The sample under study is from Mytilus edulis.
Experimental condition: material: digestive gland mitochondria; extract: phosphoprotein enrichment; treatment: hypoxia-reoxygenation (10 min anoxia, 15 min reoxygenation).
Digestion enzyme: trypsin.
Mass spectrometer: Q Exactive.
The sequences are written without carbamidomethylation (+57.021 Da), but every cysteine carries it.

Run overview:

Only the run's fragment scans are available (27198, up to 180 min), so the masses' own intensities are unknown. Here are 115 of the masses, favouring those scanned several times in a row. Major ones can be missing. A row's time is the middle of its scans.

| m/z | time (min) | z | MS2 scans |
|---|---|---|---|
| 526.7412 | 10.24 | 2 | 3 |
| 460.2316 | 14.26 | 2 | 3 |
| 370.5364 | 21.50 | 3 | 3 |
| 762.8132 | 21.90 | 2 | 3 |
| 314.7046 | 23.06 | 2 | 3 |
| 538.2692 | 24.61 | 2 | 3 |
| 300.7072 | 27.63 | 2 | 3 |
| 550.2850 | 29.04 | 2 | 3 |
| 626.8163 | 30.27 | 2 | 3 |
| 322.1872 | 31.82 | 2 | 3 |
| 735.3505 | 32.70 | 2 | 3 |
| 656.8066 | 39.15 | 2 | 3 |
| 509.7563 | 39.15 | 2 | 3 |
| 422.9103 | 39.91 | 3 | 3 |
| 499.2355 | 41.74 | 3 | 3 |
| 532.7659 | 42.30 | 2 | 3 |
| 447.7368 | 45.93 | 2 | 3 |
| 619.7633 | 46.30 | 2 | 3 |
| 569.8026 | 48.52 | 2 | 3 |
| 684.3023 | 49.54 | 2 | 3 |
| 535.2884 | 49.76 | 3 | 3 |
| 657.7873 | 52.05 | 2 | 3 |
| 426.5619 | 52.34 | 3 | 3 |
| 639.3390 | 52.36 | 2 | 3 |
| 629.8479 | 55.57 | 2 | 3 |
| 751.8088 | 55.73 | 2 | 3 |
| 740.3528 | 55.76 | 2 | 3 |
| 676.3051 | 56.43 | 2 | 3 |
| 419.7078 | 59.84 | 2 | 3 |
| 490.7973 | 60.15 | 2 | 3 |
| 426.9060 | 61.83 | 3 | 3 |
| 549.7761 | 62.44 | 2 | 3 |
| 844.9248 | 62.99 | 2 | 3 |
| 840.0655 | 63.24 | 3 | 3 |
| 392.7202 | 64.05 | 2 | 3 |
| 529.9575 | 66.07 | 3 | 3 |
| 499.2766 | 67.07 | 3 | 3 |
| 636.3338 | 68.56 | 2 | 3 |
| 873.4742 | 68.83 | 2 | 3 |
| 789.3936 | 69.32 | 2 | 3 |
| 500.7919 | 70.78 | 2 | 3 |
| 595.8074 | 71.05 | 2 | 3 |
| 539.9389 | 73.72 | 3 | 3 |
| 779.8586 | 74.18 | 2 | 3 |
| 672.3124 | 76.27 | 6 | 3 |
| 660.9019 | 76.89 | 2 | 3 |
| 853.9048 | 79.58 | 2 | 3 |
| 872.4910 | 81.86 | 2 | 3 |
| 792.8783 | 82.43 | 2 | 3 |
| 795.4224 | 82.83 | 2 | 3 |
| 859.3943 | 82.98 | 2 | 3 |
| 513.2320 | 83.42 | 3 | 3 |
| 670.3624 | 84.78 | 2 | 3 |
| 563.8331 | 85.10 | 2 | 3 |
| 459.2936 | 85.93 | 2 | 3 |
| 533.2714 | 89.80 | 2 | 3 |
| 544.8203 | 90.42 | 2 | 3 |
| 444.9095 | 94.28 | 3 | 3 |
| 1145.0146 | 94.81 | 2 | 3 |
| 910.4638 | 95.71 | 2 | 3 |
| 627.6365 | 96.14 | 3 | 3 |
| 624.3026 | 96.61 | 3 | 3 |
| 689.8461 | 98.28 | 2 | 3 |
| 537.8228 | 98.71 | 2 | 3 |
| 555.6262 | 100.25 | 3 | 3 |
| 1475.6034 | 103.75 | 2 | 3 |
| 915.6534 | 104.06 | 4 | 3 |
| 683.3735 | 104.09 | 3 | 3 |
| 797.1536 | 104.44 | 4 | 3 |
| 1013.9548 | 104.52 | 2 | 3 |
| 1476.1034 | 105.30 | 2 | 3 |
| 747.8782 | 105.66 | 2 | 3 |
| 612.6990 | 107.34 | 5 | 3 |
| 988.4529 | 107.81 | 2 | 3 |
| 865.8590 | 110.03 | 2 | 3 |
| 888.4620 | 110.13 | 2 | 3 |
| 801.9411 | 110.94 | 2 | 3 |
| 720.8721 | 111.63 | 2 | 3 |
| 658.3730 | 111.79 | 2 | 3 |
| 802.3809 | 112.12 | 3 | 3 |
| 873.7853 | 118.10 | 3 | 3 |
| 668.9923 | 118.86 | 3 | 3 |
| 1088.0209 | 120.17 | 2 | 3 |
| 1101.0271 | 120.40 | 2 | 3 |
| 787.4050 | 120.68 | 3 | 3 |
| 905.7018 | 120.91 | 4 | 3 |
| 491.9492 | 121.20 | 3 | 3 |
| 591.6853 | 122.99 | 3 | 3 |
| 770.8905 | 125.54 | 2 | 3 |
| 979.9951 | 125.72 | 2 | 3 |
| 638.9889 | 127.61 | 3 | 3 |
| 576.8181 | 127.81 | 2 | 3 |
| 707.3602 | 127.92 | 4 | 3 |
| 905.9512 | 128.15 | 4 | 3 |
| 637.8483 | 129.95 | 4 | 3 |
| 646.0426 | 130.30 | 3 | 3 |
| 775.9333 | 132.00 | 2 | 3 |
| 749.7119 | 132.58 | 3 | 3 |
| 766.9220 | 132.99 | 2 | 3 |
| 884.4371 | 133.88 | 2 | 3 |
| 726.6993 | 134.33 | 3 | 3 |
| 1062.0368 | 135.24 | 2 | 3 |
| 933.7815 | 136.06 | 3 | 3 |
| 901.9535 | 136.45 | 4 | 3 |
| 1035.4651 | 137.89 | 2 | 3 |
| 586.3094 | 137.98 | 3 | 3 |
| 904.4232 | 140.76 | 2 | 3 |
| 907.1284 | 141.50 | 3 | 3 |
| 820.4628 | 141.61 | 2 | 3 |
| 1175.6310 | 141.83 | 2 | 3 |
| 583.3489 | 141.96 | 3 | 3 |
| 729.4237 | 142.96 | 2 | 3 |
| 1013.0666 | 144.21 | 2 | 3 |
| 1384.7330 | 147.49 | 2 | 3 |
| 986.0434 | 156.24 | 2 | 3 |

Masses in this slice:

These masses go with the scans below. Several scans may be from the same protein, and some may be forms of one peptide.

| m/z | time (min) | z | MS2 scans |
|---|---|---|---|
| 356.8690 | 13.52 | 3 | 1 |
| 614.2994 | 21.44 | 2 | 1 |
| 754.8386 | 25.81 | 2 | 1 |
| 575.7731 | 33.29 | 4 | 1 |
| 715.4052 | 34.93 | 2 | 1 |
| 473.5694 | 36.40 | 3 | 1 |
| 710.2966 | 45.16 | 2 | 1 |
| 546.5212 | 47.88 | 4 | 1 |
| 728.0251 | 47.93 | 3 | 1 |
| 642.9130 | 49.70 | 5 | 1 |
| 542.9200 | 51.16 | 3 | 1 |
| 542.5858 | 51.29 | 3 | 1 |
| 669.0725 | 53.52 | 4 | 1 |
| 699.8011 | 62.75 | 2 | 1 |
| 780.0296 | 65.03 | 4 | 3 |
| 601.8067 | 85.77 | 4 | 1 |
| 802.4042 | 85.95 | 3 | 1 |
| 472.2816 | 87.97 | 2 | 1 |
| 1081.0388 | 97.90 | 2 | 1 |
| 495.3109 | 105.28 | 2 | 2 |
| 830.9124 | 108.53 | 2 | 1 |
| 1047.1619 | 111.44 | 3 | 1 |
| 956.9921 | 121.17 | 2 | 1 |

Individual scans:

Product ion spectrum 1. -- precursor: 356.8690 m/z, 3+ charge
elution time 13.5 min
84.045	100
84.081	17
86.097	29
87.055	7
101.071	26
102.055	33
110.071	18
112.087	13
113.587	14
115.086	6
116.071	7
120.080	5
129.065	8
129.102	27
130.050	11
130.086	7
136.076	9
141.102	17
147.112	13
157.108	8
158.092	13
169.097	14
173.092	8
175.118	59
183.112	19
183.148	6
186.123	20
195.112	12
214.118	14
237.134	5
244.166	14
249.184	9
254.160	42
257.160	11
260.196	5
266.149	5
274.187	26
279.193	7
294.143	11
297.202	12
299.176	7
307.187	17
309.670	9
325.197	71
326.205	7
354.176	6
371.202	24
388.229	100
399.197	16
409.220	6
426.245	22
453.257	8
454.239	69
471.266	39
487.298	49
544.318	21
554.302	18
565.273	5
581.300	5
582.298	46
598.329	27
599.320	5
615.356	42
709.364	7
Top candidate: RPAEQVNVR
How sure: confident
From: LIM and SH3 domain protein Lasp,LIM zinc-binding domain-containing Nebulette,LIM and SH3 domain protein 1 (MEDL_34503, A0A8S3SQT2)
Fragment assignments: 388.229 (y3+), 84.045 (imm. E-H2O), 325.197 (b3+), 454.239 (b4+), 175.118 (y1+), 487.298 (y4+), 582.298 (b5+), 615.356 (y5+), 254.160 (b2+), 102.055 (imm. E), 598.329 (y5-NH3+), 101.071 (imm. Q), 274.187 (y2+), 371.202 (y3-NH3+), 426.245 (a4+), 186.123 (int(VN-CO)), 554.302 (a5+), 141.102 (int(PA-CO)), 307.187 (b3-H2O+), 214.118 (int(VN)), 169.097 (int(PA)), 112.087 (imm. R-NH3), 158.092 (y1-NH3+), 297.202 (a3+), 257.160 (y2-NH3+), 157.108 (y1-H2O+), 87.055 (imm. N), 565.273 (b5-NH3+), 237.134 (b2-NH3+)

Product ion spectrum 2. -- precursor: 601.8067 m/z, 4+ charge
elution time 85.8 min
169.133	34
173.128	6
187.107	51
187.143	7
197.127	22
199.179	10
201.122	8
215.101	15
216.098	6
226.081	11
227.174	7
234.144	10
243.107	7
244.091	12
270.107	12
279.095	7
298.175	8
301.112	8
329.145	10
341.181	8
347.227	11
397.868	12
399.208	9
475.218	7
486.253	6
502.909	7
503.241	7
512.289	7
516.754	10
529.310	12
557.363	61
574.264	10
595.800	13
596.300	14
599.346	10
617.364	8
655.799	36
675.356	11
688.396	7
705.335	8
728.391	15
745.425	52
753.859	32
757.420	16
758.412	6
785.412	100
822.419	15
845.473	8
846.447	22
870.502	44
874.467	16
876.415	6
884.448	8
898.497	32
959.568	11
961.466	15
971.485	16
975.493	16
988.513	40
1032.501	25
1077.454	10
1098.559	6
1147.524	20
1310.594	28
Top candidate: SRELLEGIPVYDADGNRVGESK
How sure: confident
From: Sidoreflexin (MEDL_59934, A0A8S3UQR7)
Fragment assignments: 785.412 (b7+), 870.502 (a8+), 655.799 (y12++), 753.859 (y14++), 898.497 (b8+), 1310.594 (y12+), 1032.501 (y10+), 846.447 (y8+), 1147.524 (y11+), 757.420 (a7+), 728.391 (b6+), 961.466 (y9+), 244.091 (int(ADG)), 599.346 (b5+), 574.264 (y11++), 234.144 (y2+), 516.754 (y10++), 705.335 (y13++), 475.218 (int(PVYD)), 503.241 (y14+++ M+1), 502.909 (y14+++)

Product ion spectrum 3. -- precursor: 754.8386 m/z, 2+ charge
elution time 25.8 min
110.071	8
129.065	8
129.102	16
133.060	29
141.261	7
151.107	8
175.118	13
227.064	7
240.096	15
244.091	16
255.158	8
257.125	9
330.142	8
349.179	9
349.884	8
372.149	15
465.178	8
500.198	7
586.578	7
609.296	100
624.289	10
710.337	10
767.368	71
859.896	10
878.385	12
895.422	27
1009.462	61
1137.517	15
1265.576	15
Top candidate: DQQQNQGTPYSSR
How sure: confident
From: LIM and SH3 domain protein Lasp,LIM zinc-binding domain-containing Nebulette,LIM and SH3 domain protein 1 (MEDL_34503, A0A8S3SQT2)
Fragment assignments: 609.296 (y5+), 767.368 (y7+), 1009.462 (y9+), 895.422 (y8+), 244.091 (b2+), 372.149 (b3+), 1137.517 (y10+), 1265.576 (y11+), 175.118 (y1+), 878.385 (y8-NH3+), 624.289 (y11-H2O++), 710.337 (y6+), 257.125 (int(QQ)), 349.179 (y3+), 227.064 (b2-NH3+)

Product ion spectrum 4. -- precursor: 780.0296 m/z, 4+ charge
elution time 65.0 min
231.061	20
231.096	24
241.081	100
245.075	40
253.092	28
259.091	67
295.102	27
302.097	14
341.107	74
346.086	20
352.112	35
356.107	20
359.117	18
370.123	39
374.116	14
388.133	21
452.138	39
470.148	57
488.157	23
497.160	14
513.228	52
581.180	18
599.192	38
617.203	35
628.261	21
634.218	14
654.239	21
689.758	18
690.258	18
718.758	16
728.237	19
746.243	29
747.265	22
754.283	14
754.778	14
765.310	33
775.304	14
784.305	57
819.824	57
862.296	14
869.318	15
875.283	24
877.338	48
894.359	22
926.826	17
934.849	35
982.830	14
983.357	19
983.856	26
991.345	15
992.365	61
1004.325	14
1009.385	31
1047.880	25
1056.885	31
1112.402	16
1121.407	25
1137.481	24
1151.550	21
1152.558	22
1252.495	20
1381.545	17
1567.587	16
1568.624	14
Top candidate: no confident match

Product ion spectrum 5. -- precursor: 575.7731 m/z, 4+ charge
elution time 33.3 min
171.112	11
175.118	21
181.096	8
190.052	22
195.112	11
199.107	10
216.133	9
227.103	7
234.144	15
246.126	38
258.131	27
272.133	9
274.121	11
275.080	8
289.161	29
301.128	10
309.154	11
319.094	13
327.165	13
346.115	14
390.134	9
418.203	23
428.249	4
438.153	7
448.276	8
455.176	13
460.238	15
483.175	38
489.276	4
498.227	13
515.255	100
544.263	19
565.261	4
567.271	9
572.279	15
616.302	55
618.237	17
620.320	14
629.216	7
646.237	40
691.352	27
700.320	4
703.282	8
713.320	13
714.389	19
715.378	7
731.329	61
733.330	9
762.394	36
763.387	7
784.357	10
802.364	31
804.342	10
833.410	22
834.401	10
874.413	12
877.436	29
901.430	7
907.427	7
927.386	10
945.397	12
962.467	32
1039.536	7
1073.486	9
Top candidate: CNAHYPTTKPTQVADTPENR
How sure: confident
From: LIM and SH3 domain protein Lasp,LIM zinc-binding domain-containing Nebulette,LIM and SH3 domain protein 1 (MEDL_34503, A0A8S3SQT2)
Fragment assignments: 515.255 (y4+), 731.329 (y6+), 616.302 (y5+), 646.237 (b5+), 483.175 (b4+), 802.364 (y7+), 289.161 (y2+), 258.131 (y4++), 418.203 (y3+), 175.118 (y1+), 346.115 (b3+), 327.165 (int(PTQ)), 498.227 (y4-NH3+), 713.320 (y6-H2O+), 309.154 (int(PTQ-H2O)), 171.112 (int(VA)), 301.128 (int(HY)), 199.107 (int(PT)), 784.357 (y7-H2O+), 1073.486 (b9+), 272.133 (y2-NH3+), 181.096 (int(PT-H2O)), 275.080 (b2+), 901.430 (y8+), 629.216 (b5-NH3+), 227.103 (int(PE)), 428.249 (int(PTTK)), 700.320 (b12++)

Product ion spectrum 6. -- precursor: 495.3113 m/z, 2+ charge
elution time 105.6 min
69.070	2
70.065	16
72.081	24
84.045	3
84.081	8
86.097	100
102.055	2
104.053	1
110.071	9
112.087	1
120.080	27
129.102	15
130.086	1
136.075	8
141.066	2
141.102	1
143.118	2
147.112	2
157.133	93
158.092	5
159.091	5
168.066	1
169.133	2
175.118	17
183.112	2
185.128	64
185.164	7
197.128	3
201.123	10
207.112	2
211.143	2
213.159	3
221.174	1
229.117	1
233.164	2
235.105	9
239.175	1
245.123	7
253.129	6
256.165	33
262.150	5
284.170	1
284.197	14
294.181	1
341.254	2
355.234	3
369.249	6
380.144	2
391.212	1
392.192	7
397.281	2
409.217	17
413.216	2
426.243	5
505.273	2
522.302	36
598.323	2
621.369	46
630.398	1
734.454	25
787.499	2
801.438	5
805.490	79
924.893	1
Top candidate: AIALVLFSR
How sure: confident
From: Sidoreflexin (MEDL_59934, A0A8S3UQR7)
Fragment assignments: 86.097 (imm. L/I), 157.133 (a2+), 805.490 (y7+), 185.128 (b2+), 621.369 (y5+), 522.302 (y4+), 256.165 (b3+), 120.080 (imm. F), 734.454 (y6+), 72.081 (imm. V), 175.118 (y1+), 409.217 (y3+), 284.197 (int(ALV)), 235.105 (int(FS)), 245.123 (y2-NH3+), 185.164 (int(LV-CO)), 392.192 (y3-NH3+), 369.249 (b4+), 262.150 (y2+), 158.092 (y1-NH3+), 213.159 (int(LV)), 505.273 (y4-NH3+), 207.112 (int(FS-CO)), 341.254 (a4+), 397.281 (int(IALV)), 112.087 (imm. R-NH3), 391.212 (y3-H2O+)

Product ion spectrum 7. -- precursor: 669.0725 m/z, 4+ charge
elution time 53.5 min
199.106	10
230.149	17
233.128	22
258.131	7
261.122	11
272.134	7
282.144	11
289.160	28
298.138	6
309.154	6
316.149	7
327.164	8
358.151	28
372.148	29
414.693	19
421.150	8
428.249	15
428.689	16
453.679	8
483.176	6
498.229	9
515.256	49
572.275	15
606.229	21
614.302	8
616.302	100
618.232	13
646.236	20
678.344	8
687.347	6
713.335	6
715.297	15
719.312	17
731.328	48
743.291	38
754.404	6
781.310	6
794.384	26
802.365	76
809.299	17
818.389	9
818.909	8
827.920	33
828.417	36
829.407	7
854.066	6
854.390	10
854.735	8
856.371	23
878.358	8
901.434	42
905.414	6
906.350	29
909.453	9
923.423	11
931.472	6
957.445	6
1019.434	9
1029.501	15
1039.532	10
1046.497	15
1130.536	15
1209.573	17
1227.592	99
Compared with scan 5, the neutral mass is about 373.20 Da heavier. The peaks in common include scan 5's y2+, y4+, y4++, y5+, y6+, y7+ and y8+. Moved by the same mass: scan 5's b3+ to 719.312 (b6+ here), b4+ to 856.371 (b7+ here), b5+ to 1019.434 (b8+ here).
Top candidate: LPYCNAHYPTTKPTQVADTPENR
How sure: confident
From: LIM and SH3 domain protein Lasp,LIM zinc-binding domain-containing Nebulette,LIM and SH3 domain protein 1 (MEDL_34503, A0A8S3SQT2)
Fragment assignments: 616.302 (y5+), 1227.592 (y11+), 802.365 (y7+), 515.256 (y4+), 731.328 (y6+), 901.434 (y8+), 743.291 (int(PYCNAH)), 828.417 (y15++ M+1), 827.920 (y15++), 289.160 (y2+), 856.371 (b7+), 233.128 (int(PY-CO)), 606.229 (int(PYCNA)), 230.149 (int(TK)), 719.312 (b6+), 1209.573 (y11-H2O+), 428.689 (b7++), 428.249 (int(PTTK)), 1130.536 (y10+), 1029.501 (y9+), 261.122 (int(PY)), 199.106 (int(PT)), 909.453 (y16++), 1019.434 (b8+), 498.229 (y4-NH3+), 421.150 (int(PYC)), 678.344 (y12++), 614.302 (y11++), 327.164 (int(PTQ)), 818.909 (y15-H2O++), 258.131 (y4++), 272.134 (y2-NH3+), 483.176 (int(CNAH)), 309.154 (int(PTQ-H2O)), 854.066 (y22+++)

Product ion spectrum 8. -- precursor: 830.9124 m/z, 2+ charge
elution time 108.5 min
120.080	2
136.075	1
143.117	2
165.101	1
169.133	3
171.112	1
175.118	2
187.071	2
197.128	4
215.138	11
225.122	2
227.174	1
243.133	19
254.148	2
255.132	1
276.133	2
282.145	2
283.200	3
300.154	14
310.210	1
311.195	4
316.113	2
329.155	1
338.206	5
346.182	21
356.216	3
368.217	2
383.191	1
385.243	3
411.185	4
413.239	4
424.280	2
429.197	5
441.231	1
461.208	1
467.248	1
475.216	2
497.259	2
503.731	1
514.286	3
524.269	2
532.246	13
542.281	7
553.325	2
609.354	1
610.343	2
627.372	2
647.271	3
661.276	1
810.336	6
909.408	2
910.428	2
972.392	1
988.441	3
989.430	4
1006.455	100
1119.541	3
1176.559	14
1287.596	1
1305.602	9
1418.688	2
Top candidate: ELLEGIPVYDADGNR
How sure: confident
From: Sidoreflexin (MEDL_59934, A0A8S3UQR7)
Fragment assignments: 1006.455 (y9+), 346.182 (y3+), 243.133 (b2+), 1176.559 (y11+), 300.154 (int(LEG)), 532.246 (y5+), 215.138 (a2+), 1305.602 (y12+), 542.281 (b5+), 810.336 (y7+), 338.206 (b3-H2O+), 989.430 (y9-NH3+), 413.239 (int(LLEG)), 197.128 (int(PV)), 356.216 (b3+), 514.286 (a5+), 1119.541 (y10+), 647.271 (y6+), 169.133 (int(PV-CO)), 988.441 (y9-H2O+), 524.269 (b5-H2O+), 175.118 (y1+), 909.408 (y8+), 1418.688 (y13+), 225.122 (b2-H2O+), 187.071 (int(EG)), 143.117 (int(GI-CO)), 475.216 (int(PVYD)), 282.145 (int(LEG-H2O)), 1287.596 (y12-H2O+), 503.731 (y9++), 227.174 (int(LL)), 467.248 (b4-H2O+), 171.112 (int(GI)), 661.276 (int(PVYDAD)), 329.155 (y3-NH3+), 310.210 (int(IPV)), 136.075 (imm. Y), 461.208 (y4+)

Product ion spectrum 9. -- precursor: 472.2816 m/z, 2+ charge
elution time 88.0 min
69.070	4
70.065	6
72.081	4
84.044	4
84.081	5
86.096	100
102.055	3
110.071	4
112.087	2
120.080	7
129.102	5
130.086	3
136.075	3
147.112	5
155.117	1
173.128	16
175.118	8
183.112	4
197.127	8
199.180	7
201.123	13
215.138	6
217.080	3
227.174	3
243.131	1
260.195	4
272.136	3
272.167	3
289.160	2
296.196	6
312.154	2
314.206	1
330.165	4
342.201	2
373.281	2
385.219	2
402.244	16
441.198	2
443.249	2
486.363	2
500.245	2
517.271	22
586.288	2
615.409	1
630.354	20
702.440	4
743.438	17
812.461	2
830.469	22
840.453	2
Top candidate: ISLIDLNR
How sure: confident
From: Glutamyl-tRNA(Gln) amidotransferase subunit B, mitochondrial (MEDL_56748, A0A8S3UUA2)
Fragment assignments: 86.096 (imm. L/I), 830.469 (y7+), 517.271 (y4+), 630.354 (y5+), 743.438 (y6+), 402.244 (y3+), 173.128 (a2+), 201.123 (b2+), 175.118 (y1+), 199.180 (int(LI-CO)), 296.196 (b3-H2O+), 183.112 (b2-H2O+), 272.136 (y2-NH3+), 227.174 (int(LI)), 342.201 (int(LID)), 289.160 (y2+), 385.219 (y3-NH3+), 812.461 (y7-H2O+), 112.087 (imm. R-NH3), 500.245 (y4-NH3+), 314.206 (b3+)

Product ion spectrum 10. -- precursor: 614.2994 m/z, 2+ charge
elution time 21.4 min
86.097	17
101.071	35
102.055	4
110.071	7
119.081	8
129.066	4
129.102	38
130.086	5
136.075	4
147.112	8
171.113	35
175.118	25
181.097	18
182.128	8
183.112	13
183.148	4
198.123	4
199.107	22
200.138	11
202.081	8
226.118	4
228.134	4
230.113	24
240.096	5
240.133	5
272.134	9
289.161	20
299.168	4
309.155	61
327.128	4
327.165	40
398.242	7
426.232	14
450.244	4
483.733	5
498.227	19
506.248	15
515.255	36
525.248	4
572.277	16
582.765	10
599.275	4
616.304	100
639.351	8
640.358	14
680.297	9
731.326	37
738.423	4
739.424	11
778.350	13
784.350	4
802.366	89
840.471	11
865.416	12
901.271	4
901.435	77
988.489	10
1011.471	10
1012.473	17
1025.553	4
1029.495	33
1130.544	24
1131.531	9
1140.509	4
Relative to scan 5, this peptide measures about 1072.48 Da lighter. The peaks in common include scan 5's y1+, y2+, y4+, y5+, y6+, y7+ and y8+.
Top candidate: PTQVADTPENR
How sure: confident
From: LIM and SH3 domain protein Lasp,LIM zinc-binding domain-containing Nebulette,LIM and SH3 domain protein 1 (MEDL_34503, A0A8S3SQT2)
Fragment assignments: 616.304 (y5+), 802.366 (y7+), 901.435 (y8+), 309.155 (b3-H2O+), 327.165 (b3+), 731.326 (y6+), 515.255 (y4+), 171.113 (a2+), 101.071 (imm. Q), 1029.495 (y9+), 175.118 (y1+), 230.113 (int(TQ)), 1130.544 (y10+), 199.107 (b2+), 289.161 (y2+), 498.227 (y4-NH3+), 181.097 (b2-H2O+), 1012.473 (y9-NH3+), 506.248 (y9-H2O++), 426.232 (b4+), 200.138 (int(QV-CO)), 272.134 (y2-NH3+), 398.242 (a4+), 228.134 (int(QV)), 299.168 (a3+), 784.350 (y7-H2O+), 599.275 (y5-NH3+), 102.055 (imm. E)

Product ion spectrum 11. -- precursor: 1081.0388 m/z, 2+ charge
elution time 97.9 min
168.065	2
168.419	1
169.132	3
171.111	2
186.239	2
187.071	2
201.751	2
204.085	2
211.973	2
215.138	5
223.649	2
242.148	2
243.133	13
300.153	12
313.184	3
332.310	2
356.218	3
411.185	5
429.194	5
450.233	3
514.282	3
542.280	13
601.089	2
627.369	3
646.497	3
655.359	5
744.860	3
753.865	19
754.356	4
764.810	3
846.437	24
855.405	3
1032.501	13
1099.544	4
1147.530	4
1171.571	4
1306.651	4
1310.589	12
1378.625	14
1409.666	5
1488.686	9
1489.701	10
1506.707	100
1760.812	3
Against scan 2, the neutral mass is about 243.13 Da lighter. The peaks in common include that scan's y8+, y10+, y11+, y12+ and y14++. Moved by the same mass: that scan's b5+ to 356.218 (b3+ here), b7+ to 542.280 (b5+ here), b8+ to 655.359 (b6+ here).
Top candidate: ELLEGIPVYDADGNRVGESK
How sure: fairly confident
From: Sidoreflexin (MEDL_59934, A0A8S3UQR7)
Fragment assignments: 1506.707 (y14+), 846.437 (y8+), 753.865 (y14++), 243.133 (b2+), 1032.501 (y10+), 542.280 (b5+), 300.153 (int(LEG)), 1310.589 (y12+), 1489.701 (y14-NH3+), 1488.686 (y14-H2O+), 1409.666 (y13+), 215.138 (a2+), 655.359 (b6+), 1147.530 (y11+), 627.369 (a6+), 514.282 (a5+), 744.860 (y14-H2O++), 356.218 (b3+), 171.111 (int(GI)), 187.071 (int(EG))

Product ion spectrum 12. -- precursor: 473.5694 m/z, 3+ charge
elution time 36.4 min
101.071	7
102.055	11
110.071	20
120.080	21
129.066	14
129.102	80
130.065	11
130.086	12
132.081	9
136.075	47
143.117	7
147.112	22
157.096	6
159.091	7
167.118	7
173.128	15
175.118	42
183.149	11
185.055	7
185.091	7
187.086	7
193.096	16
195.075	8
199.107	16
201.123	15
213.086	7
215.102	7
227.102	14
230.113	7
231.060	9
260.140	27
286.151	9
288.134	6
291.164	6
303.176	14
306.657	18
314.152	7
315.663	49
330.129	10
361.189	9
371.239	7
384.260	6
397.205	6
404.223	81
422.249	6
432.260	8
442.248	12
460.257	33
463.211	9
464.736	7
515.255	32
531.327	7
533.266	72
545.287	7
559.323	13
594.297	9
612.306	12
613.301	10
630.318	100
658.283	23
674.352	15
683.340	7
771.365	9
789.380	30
Top candidate: KMTVVDDPETQR
How sure: confident
From: LIM and SH3 domain protein Lasp,LIM zinc-binding domain-containing Nebulette,LIM and SH3 domain protein 1 (MEDL_34503, A0A8S3SQT2)
Fragment assignments: 630.318 (y5+), 404.223 (y3+), 533.266 (y4+), 315.663 (y5++), 175.118 (y1+), 460.257 (b4+), 515.255 (y4-H2O+), 789.380 (b7+), 260.140 (b2+), 306.657 (y5-H2O++), 199.107 (int(PE-CO)), 674.352 (b6+), 173.128 (int(TV-CO)), 201.123 (int(TV)), 303.176 (y2+), 227.102 (int(PE)), 559.323 (b5+), 612.306 (y5-H2O+), 442.248 (b4-H2O+), 102.055 (imm. E), 330.129 (int(VDD)), 361.189 (b3+), 771.365 (b7-H2O+), 231.060 (int(DD)), 286.151 (y2-NH3+), 432.260 (a4+), 101.071 (imm. Q), 185.091 (int(DP-CO)), 215.102 (int(VD)), 531.327 (a5+), 213.086 (int(DP)), 230.113 (int(TQ))

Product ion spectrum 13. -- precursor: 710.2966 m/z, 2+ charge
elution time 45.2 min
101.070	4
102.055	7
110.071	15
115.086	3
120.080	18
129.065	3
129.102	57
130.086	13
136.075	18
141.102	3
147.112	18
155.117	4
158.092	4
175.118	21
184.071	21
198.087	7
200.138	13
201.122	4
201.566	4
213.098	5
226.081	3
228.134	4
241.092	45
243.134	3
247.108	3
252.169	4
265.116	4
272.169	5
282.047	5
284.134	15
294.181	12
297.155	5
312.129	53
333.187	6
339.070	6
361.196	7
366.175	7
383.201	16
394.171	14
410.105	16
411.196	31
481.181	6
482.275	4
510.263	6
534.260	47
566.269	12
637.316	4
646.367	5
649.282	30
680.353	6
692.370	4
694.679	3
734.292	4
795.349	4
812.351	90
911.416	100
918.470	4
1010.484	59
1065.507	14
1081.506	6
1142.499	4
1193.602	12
Top candidate: NS(ph)GAVVYDSNTGR
How sure: confident
From: LIM and SH3 domain protein Lasp,LIM zinc-binding domain-containing Nebulette,LIM and SH3 domain protein 1 (MEDL_34503, A0A8S3SQT2)
Fragment assignments: 911.416 (y8+), 812.351 (y7+), 1010.484 (y9+), 312.129 (b4-H3PO4+), 534.260 (y5+), 241.092 (b3-H3PO4+), 411.196 (b5-H3PO4+), 649.282 (y6+), 184.071 (b2-H3PO4+), 175.118 (y1+), 136.075 (imm. Y), 410.105 (b4+), 510.263 (b6-H3PO4+), 333.187 (y3+), 339.070 (b3+), 282.047 (b2+), 101.070 (int(GA-CO)), 158.092 (y1-NH3+), 228.134 (int(GAV)), 129.065 (int(GA))

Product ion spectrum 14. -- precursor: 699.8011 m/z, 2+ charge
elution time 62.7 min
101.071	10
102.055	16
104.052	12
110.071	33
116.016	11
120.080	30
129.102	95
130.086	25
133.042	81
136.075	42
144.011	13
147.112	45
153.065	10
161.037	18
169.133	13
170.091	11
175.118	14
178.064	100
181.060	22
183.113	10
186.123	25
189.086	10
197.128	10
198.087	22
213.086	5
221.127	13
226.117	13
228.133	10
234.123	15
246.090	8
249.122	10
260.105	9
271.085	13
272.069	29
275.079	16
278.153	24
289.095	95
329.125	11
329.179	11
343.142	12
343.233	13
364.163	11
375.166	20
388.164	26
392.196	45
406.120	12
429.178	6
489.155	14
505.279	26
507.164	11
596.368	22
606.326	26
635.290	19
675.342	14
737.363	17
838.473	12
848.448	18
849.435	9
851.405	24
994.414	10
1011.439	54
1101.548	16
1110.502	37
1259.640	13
Top candidate: CQVCNMTLNMK
How sure: confident
From: LIM and SH3 domain protein Lasp,LIM zinc-binding domain-containing Nebulette,LIM and SH3 domain protein 1 (MEDL_34503, A0A8S3SQT2)
Fragment assignments: 289.095 (b2+), 129.102 (y1-H2O+), 133.042 (a1+), 1011.439 (y8+), 147.112 (y1+), 392.196 (y3+), 1110.502 (y9+), 272.069 (b2-NH3+), 388.164 (b3+), 505.279 (y4+), 606.326 (y5+), 130.086 (y1-NH3+), 278.153 (y2+), 851.405 (y7+), 375.166 (y3-NH3+), 737.363 (y6+), 275.079 (int(CN)), 271.085 (b2-H2O+), 104.052 (imm. M), 406.120 (int(CNM)), 507.164 (int(CNMT)), 329.179 (int(TLN)), 994.414 (y8-NH3+), 101.071 (imm. Q), 228.133 (int(QV)), 260.105 (int(VC)), 246.090 (int(NM))

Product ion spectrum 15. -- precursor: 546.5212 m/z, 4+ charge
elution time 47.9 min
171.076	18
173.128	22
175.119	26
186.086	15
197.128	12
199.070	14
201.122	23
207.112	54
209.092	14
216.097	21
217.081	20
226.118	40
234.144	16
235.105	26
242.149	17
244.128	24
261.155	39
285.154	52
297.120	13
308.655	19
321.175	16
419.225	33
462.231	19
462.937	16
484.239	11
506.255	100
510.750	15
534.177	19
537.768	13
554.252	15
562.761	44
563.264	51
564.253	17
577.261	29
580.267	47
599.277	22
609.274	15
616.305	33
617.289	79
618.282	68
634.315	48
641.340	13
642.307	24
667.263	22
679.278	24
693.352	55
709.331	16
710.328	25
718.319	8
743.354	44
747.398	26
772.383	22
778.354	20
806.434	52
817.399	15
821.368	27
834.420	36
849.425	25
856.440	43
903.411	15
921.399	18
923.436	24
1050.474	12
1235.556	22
Top candidate: ADKFDKESEGQISLQSGTNK isolated at M+1
How sure: confident
From: Calponin (MEDL_50332, A0A8S3TXL1)
Fragment assignments: 506.255 (y5+), 617.289 (y6-NH3+), 618.282 (b11++), 634.315 (y6+), 261.155 (y2+), 834.420 (y8+), 419.225 (y4+), 616.305 (y6-H2O+), 577.261 (b5+), 747.398 (y7+), 244.128 (y2-NH3+), 1235.556 (b11+), 308.655 (y6-H2O++), 462.231 (b4+), 709.331 (b13-H2O++), 609.274 (b11-H2O++), 554.252 (b10++), 903.411 (b8-H2O+), 817.399 (y8-NH3+), 1050.474 (b9+)

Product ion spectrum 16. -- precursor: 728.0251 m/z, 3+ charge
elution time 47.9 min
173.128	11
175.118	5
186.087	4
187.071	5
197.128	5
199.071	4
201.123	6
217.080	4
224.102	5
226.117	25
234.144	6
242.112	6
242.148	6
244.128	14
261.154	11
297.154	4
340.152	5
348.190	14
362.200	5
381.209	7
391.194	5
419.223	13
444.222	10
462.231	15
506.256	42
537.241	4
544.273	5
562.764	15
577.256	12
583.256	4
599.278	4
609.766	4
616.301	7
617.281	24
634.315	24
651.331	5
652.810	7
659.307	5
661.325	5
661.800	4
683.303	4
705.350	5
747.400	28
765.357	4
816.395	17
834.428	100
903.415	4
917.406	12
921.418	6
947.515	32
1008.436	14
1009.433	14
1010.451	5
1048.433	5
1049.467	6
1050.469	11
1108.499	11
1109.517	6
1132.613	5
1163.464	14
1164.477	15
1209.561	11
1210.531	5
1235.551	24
Top candidate: ADKFDKESEGQISLQSGTNK
How sure: confident
From: Calponin (MEDL_50332, A0A8S3TXL1)
Fragment assignments: 834.428 (y8+), 506.256 (y5+), 947.515 (y9+), 747.400 (y7+), 1235.551 (b11+), 634.315 (y6+), 617.281 (y6-NH3+), 816.395 (b7-H2O+), 462.231 (b4+), 244.128 (y2-NH3+), 419.223 (y4+), 577.256 (b5+), 261.154 (y2+), 173.128 (int(IS-CO)), 1050.469 (b9+), 444.222 (b4-H2O+), 616.301 (y6-H2O+), 921.418 (b8+), 242.148 (int(QI)), 201.123 (int(IS)), 362.200 (y3+), 391.194 (int(DKF)), 1132.613 (y11+), 187.071 (b2+), 705.350 (b6+), 217.080 (int(ES)), 609.766 (b11-NH3++), 903.415 (b8-H2O+), 297.154 (b3-H2O+), 186.087 (int(GQ)), 199.071 (int(ES-H2O))

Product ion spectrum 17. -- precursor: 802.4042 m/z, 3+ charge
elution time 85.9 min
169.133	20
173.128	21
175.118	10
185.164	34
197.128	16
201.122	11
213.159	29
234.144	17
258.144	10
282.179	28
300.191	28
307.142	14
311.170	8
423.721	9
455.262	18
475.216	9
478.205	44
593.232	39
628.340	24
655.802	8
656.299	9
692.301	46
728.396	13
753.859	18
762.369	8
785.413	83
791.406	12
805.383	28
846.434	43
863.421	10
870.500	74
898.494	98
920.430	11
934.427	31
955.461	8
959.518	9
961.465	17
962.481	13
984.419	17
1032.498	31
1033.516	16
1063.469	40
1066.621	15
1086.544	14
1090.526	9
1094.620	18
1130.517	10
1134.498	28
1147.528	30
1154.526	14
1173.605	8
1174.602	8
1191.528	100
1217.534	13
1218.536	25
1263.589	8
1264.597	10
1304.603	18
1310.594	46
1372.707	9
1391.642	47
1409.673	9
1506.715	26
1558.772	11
Top candidate: SRELLEGIPVYDADGNRVGESK isolated at M+1
How sure: fairly confident
From: Sidoreflexin (MEDL_59934, A0A8S3UQR7)
Fragment assignments: 898.494 (b8+), 785.413 (b7+), 870.500 (a8+), 1391.642 (y13-H2O+), 1310.594 (y12+), 846.434 (y8+), 1032.498 (y10+), 1147.528 (y11+), 1506.715 (y14+), 753.859 (y14++), 1094.620 (b10+), 961.465 (y9+), 234.144 (y2+), 1066.621 (a10+), 728.396 (b6+), 1558.772 (b14+), 1130.517 (y11-NH3+), 423.721 (y8++), 1372.707 (b12+), 656.299 (y12++ M+1), 475.216 (int(PVYD)), 1409.673 (y13+), 655.802 (y12++)

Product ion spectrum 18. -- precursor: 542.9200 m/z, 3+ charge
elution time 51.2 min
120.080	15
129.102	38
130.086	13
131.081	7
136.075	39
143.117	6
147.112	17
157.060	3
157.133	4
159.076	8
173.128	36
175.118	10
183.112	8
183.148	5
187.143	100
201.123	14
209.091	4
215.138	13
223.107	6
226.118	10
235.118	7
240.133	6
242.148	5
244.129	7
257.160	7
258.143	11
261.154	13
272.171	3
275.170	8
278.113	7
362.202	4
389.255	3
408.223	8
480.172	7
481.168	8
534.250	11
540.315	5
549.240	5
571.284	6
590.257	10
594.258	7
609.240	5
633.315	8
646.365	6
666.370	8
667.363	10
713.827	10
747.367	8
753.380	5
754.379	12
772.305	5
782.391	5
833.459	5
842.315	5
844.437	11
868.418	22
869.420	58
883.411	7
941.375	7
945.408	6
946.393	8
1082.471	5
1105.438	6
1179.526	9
Top candidate: LSASSPHDCVYFNK isolated at M+2
How sure: confident
From: Sidoreflexin (MEDL_59934, A0A8S3UQR7)
Fragment assignments: 136.075 (imm. Y), 129.102 (y1-H2O+), 173.128 (a2+), 147.112 (y1+), 120.080 (imm. F), 201.123 (b2+), 261.154 (y2+), 130.086 (y1-NH3+), 590.257 (y9++), 1179.526 (y9+), 183.112 (b2-H2O+), 408.223 (y3+), 244.129 (y2-NH3+), 131.081 (y2++), 571.284 (y4+), 945.408 (y7+), 609.240 (int(PHDCV)), 772.305 (int(PHDCVY)), 1082.471 (y8+)

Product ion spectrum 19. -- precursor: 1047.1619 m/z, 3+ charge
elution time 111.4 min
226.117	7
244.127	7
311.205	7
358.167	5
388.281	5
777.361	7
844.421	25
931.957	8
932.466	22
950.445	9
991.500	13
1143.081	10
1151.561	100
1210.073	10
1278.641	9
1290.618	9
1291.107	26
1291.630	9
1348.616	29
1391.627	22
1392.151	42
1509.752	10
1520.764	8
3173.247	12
Top candidate: VGSISDYDPINDRWGSVTGQ(deam)FSAGTQQPR
How sure: doubtful
Next best: VGSISDYDPIN(deam)DRWGSVTGQFSAGTQQPR - doubtful
From: LIM and SH3 domain protein Lasp,LIM zinc-binding domain-containing Nebulette,LIM and SH3 domain protein 1 (MEDL_34503, A0A8S3SQT2), if the peptide is right
Fragment assignments, taking the likeliest candidate: 1392.151 (y25++), 1348.616 (y24++), 1291.107 (y23++), 844.421 (y8+), 932.466 (y17++), 991.500 (y9+), 244.127 (b3+), 226.117 (b3-H2O+)

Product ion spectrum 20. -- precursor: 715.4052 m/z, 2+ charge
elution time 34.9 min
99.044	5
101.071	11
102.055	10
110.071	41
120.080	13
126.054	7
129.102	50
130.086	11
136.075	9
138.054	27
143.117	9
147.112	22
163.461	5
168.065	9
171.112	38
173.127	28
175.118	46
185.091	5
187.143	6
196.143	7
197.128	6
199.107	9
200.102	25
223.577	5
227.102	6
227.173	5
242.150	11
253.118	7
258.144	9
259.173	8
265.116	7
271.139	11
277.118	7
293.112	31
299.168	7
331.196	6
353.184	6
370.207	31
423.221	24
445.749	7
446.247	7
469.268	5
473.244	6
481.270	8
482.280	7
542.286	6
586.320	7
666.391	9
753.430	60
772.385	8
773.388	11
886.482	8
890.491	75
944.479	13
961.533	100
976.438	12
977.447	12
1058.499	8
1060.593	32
Top candidate: VAAQVAHSALGLHR
How sure: confident
From: peptidyl-tRNA hydrolase (MEDL_49357, A0A8S3U458)
Fragment assignments: 961.533 (y9+), 890.491 (y8+), 753.430 (y7+), 175.118 (y1+), 110.071 (imm. H), 171.112 (b2+), 1060.593 (y10+), 370.207 (b4+), 200.102 (int(AQ)), 271.139 (int(AAQ)), 101.071 (imm. Q), 242.150 (b3+), 666.391 (y6+), 143.117 (a2+), 481.270 (y9++), 299.168 (int(AQV)), 446.247 (y8++ M+1), 482.280 (y4+), 445.749 (y8++), 586.320 (y11-NH3++), 353.184 (b4-NH3+), 469.268 (b5+)

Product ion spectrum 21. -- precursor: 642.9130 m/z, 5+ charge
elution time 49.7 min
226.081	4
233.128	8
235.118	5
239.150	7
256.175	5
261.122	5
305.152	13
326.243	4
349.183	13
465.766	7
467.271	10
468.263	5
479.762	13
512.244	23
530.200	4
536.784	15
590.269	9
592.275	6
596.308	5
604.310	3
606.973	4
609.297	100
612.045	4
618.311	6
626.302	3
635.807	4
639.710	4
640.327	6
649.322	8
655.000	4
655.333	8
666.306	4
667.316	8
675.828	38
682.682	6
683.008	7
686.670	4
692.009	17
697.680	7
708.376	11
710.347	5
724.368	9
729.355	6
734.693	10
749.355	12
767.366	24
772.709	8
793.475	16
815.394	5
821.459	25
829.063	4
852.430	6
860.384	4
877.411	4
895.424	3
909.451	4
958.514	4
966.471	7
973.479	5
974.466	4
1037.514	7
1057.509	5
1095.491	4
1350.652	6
Against scan 3, the neutral mass is about 1701.87 Da heavier. The peaks in common include that scan's y3+, y5+, y6+, y7+ and y8+.
Top candidate: VRPNPGSIHNYDPVRDQQQNQGTPYSSR
How sure: confident
From: LIM and SH3 domain protein Lasp,LIM zinc-binding domain-containing Nebulette,LIM and SH3 domain protein 1 (MEDL_34503, A0A8S3SQT2)
Fragment assignments: 609.297 (y5+), 675.828 (b12++), 821.459 (b8+), 767.366 (y7+), 512.244 (y4+), 692.009 (b18+++), 536.784 (b10++), 479.762 (b9++), 349.183 (y3+), 305.152 (y5++), 749.355 (y7-H2O+), 708.376 (b7+), 467.271 (b4+), 734.693 (b19+++), 724.368 (int(PVRDQQ)), 667.316 (b12-NH3++), 649.322 (b17+++), 772.709 (b20+++), 233.128 (int(PY-CO)), 239.150 (b2-NH3+), 1037.514 (b18++), 1350.652 (b12+), 592.275 (y5-NH3+), 618.311 (b11++), 710.347 (y6+), 973.479 (b17++), 596.308 (int(PVRDQ)), 256.175 (b2+), 261.122 (int(PY)), 815.394 (b21+++), 530.200 (int(HNYD)), 877.411 (y8-H2O+), 958.514 (b9+), 909.451 (b16++), 895.424 (y8+)

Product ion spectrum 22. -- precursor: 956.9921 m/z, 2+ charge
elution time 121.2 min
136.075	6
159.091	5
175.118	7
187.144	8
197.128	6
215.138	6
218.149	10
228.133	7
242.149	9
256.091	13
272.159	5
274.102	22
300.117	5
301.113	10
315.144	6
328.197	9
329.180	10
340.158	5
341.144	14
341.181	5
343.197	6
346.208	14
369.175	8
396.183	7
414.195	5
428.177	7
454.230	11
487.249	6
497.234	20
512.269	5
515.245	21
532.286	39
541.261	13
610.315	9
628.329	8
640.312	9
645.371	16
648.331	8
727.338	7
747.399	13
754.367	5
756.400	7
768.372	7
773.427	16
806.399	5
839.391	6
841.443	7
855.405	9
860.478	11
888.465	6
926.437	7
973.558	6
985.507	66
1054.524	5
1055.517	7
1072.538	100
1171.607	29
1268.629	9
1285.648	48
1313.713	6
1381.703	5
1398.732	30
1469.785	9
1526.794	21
Top candidate: GDTLGALNVSPDQLWQAK
How sure: confident
From: Sidoreflexin (MEDL_59934, A0A8S3UQR7)
Fragment assignments: 1072.538 (y9+), 985.507 (y8+), 1285.648 (y11+), 532.286 (y4+), 1398.732 (y12+), 1171.607 (y10+), 274.102 (b3+), 1526.794 (y14+), 515.245 (b6+), 497.234 (b6-H2O+), 773.427 (y6+), 645.371 (y5+), 341.144 (int(PDQ)), 346.208 (y3+), 256.091 (b3-H2O+), 454.230 (int(PDQL)), 329.180 (y3-NH3+), 218.149 (y2+), 328.197 (y3-H2O+), 242.149 (int(QL)), 610.315 (b7-H2O+), 640.312 (int(PDQLW)), 1469.785 (y13+), 369.175 (b4-H2O+), 628.329 (b7+), 187.144 (int(TL-CO)), 841.443 (b9+), 228.133 (int(LN)), 756.400 (y6-NH3+), 1055.517 (y9-NH3+), 428.177 (int(SPDQ)), 215.138 (int(TL)), 197.128 (int(TL-H2O)), 487.249 (a6+), 343.197 (int(TLGA)), 315.144 (int(WQ)), 159.091 (imm. W), 272.159 (int(TLG)), 300.117 (int(SPD)), 1054.524 (y9-H2O+), 1381.703 (b14+)

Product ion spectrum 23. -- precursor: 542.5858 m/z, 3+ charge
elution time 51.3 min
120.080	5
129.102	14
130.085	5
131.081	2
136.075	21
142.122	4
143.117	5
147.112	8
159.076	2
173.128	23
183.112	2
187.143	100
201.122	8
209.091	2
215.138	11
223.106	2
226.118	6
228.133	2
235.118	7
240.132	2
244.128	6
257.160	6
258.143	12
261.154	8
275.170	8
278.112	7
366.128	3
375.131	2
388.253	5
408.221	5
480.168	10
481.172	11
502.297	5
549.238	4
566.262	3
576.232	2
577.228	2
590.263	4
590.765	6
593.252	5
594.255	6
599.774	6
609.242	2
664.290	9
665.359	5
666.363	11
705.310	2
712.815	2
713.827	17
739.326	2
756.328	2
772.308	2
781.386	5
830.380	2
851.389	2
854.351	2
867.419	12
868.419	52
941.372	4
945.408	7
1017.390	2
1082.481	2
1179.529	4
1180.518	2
Top candidate: LSASSPHDCVYFNK isolated at M+1
How sure: confident
From: Sidoreflexin (MEDL_59934, A0A8S3UQR7)
Fragment assignments: 173.128 (a2+), 136.075 (imm. Y), 129.102 (y1-H2O+), 261.154 (y2+), 201.122 (b2+), 147.112 (y1+), 945.408 (y7+), 590.765 (y9++ M+1), 244.128 (y2-NH3+), 408.221 (y3+), 120.080 (imm. F), 130.085 (y1-NH3+), 590.263 (y9++), 772.308 (int(PHDCVY)), 183.112 (b2-H2O+), 131.081 (y2++), 756.328 (y13++), 712.815 (y12++), 375.131 (int(DCV)), 830.380 (y6+), 609.242 (int(PHDCV))

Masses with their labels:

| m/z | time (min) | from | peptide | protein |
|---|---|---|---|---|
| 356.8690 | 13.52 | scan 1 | RPAEQVNVR | LIM and SH3 domain protein Lasp,LIM zinc-binding domain-containing Nebulette,LIM and SH3 domain protein 1 (A0A8S3SQT2) |
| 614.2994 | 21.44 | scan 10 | PTQVADTPENR | LIM and SH3 domain protein Lasp,LIM zinc-binding domain-containing Nebulette,LIM and SH3 domain protein 1 (A0A8S3SQT2) |
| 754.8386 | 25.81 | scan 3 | DQQQNQGTPYSSR | LIM and SH3 domain protein Lasp,LIM zinc-binding domain-containing Nebulette,LIM and SH3 domain protein 1 (A0A8S3SQT2) |
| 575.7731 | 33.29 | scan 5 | CNAHYPTTKPTQVADTPENR | LIM and SH3 domain protein Lasp,LIM zinc-binding domain-containing Nebulette,LIM and SH3 domain protein 1 (A0A8S3SQT2) |
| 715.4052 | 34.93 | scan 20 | VAAQVAHSALGLHR | peptidyl-tRNA hydrolase (A0A8S3U458) |
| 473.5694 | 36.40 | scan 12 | KMTVVDDPETQR | LIM and SH3 domain protein Lasp,LIM zinc-binding domain-containing Nebulette,LIM and SH3 domain protein 1 (A0A8S3SQT2) |
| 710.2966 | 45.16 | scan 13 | NS(ph)GAVVYDSNTGR | LIM and SH3 domain protein Lasp,LIM zinc-binding domain-containing Nebulette,LIM and SH3 domain protein 1 (A0A8S3SQT2) |
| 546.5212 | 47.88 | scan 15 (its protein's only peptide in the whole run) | ADKFDKESEGQISLQSGTNK isolated at M+1 | Calponin (A0A8S3TXL1) (rests on one peptide) |
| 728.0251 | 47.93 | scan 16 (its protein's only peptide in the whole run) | ADKFDKESEGQISLQSGTNK | Calponin (A0A8S3TXL1) (rests on one peptide) |
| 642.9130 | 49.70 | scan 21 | VRPNPGSIHNYDPVRDQQQNQGTPYSSR | LIM and SH3 domain protein Lasp,LIM zinc-binding domain-containing Nebulette,LIM and SH3 domain protein 1 (A0A8S3SQT2) |
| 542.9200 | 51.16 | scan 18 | LSASSPHDCVYFNK isolated at M+2 | Sidoreflexin (A0A8S3UQR7) |
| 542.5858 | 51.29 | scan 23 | LSASSPHDCVYFNK isolated at M+1 | Sidoreflexin (A0A8S3UQR7) |
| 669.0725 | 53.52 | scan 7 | LPYCNAHYPTTKPTQVADTPENR | LIM and SH3 domain protein Lasp,LIM zinc-binding domain-containing Nebulette,LIM and SH3 domain protein 1 (A0A8S3SQT2) |
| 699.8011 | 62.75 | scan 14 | CQVCNMTLNMK | LIM and SH3 domain protein Lasp,LIM zinc-binding domain-containing Nebulette,LIM and SH3 domain protein 1 (A0A8S3SQT2) |
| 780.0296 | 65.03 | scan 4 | not assigned | - |
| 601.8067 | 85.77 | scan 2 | SRELLEGIPVYDADGNRVGESK | Sidoreflexin (A0A8S3UQR7) |
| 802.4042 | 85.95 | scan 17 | SRELLEGIPVYDADGNRVGESK isolated at M+1 | Sidoreflexin (A0A8S3UQR7) |
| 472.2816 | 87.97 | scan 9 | ISLIDLNR | Glutamyl-tRNA(Gln) amidotransferase subunit B, mitochondrial (A0A8S3UUA2) |
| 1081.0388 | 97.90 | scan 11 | ELLEGIPVYDADGNRVGESK | Sidoreflexin (A0A8S3UQR7) |
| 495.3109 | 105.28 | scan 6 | AIALVLFSR | Sidoreflexin (A0A8S3UQR7) |
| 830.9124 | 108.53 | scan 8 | ELLEGIPVYDADGNR | Sidoreflexin (A0A8S3UQR7) |
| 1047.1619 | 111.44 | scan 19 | VGSISDYDPINDRWGSVTGQ(deam)FSAGTQQPR (only a guess) | LIM and SH3 domain protein Lasp,LIM zinc-binding domain-containing Nebulette,LIM and SH3 domain protein 1 (A0A8S3SQT2), if the peptide is right |
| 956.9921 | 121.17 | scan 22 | GDTLGALNVSPDQLWQAK | Sidoreflexin (A0A8S3UQR7) |

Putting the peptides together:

- Scans 1, 3, 5, 7, 10, 12, 13, 14 and 21: 9 peptides of LIM and SH3 domain protein Lasp,LIM zinc-binding domain-containing Nebulette,LIM and SH3 domain protein 1 (MEDL_34503, A0A8S3SQT2). These scans cover residues 32-42, 50-72, 97-108, 135-143 and 207-247 of its 354 residues. Scan 19 may belong here too.
- Scans 2, 6, 8, 11, 17, 18, 22 and 23: 6 peptides of Sidoreflexin (MEDL_59934, A0A8S3UQR7). These scans cover residues 42-59, 185-206, 212-220 and 291-304 of its 306 residues.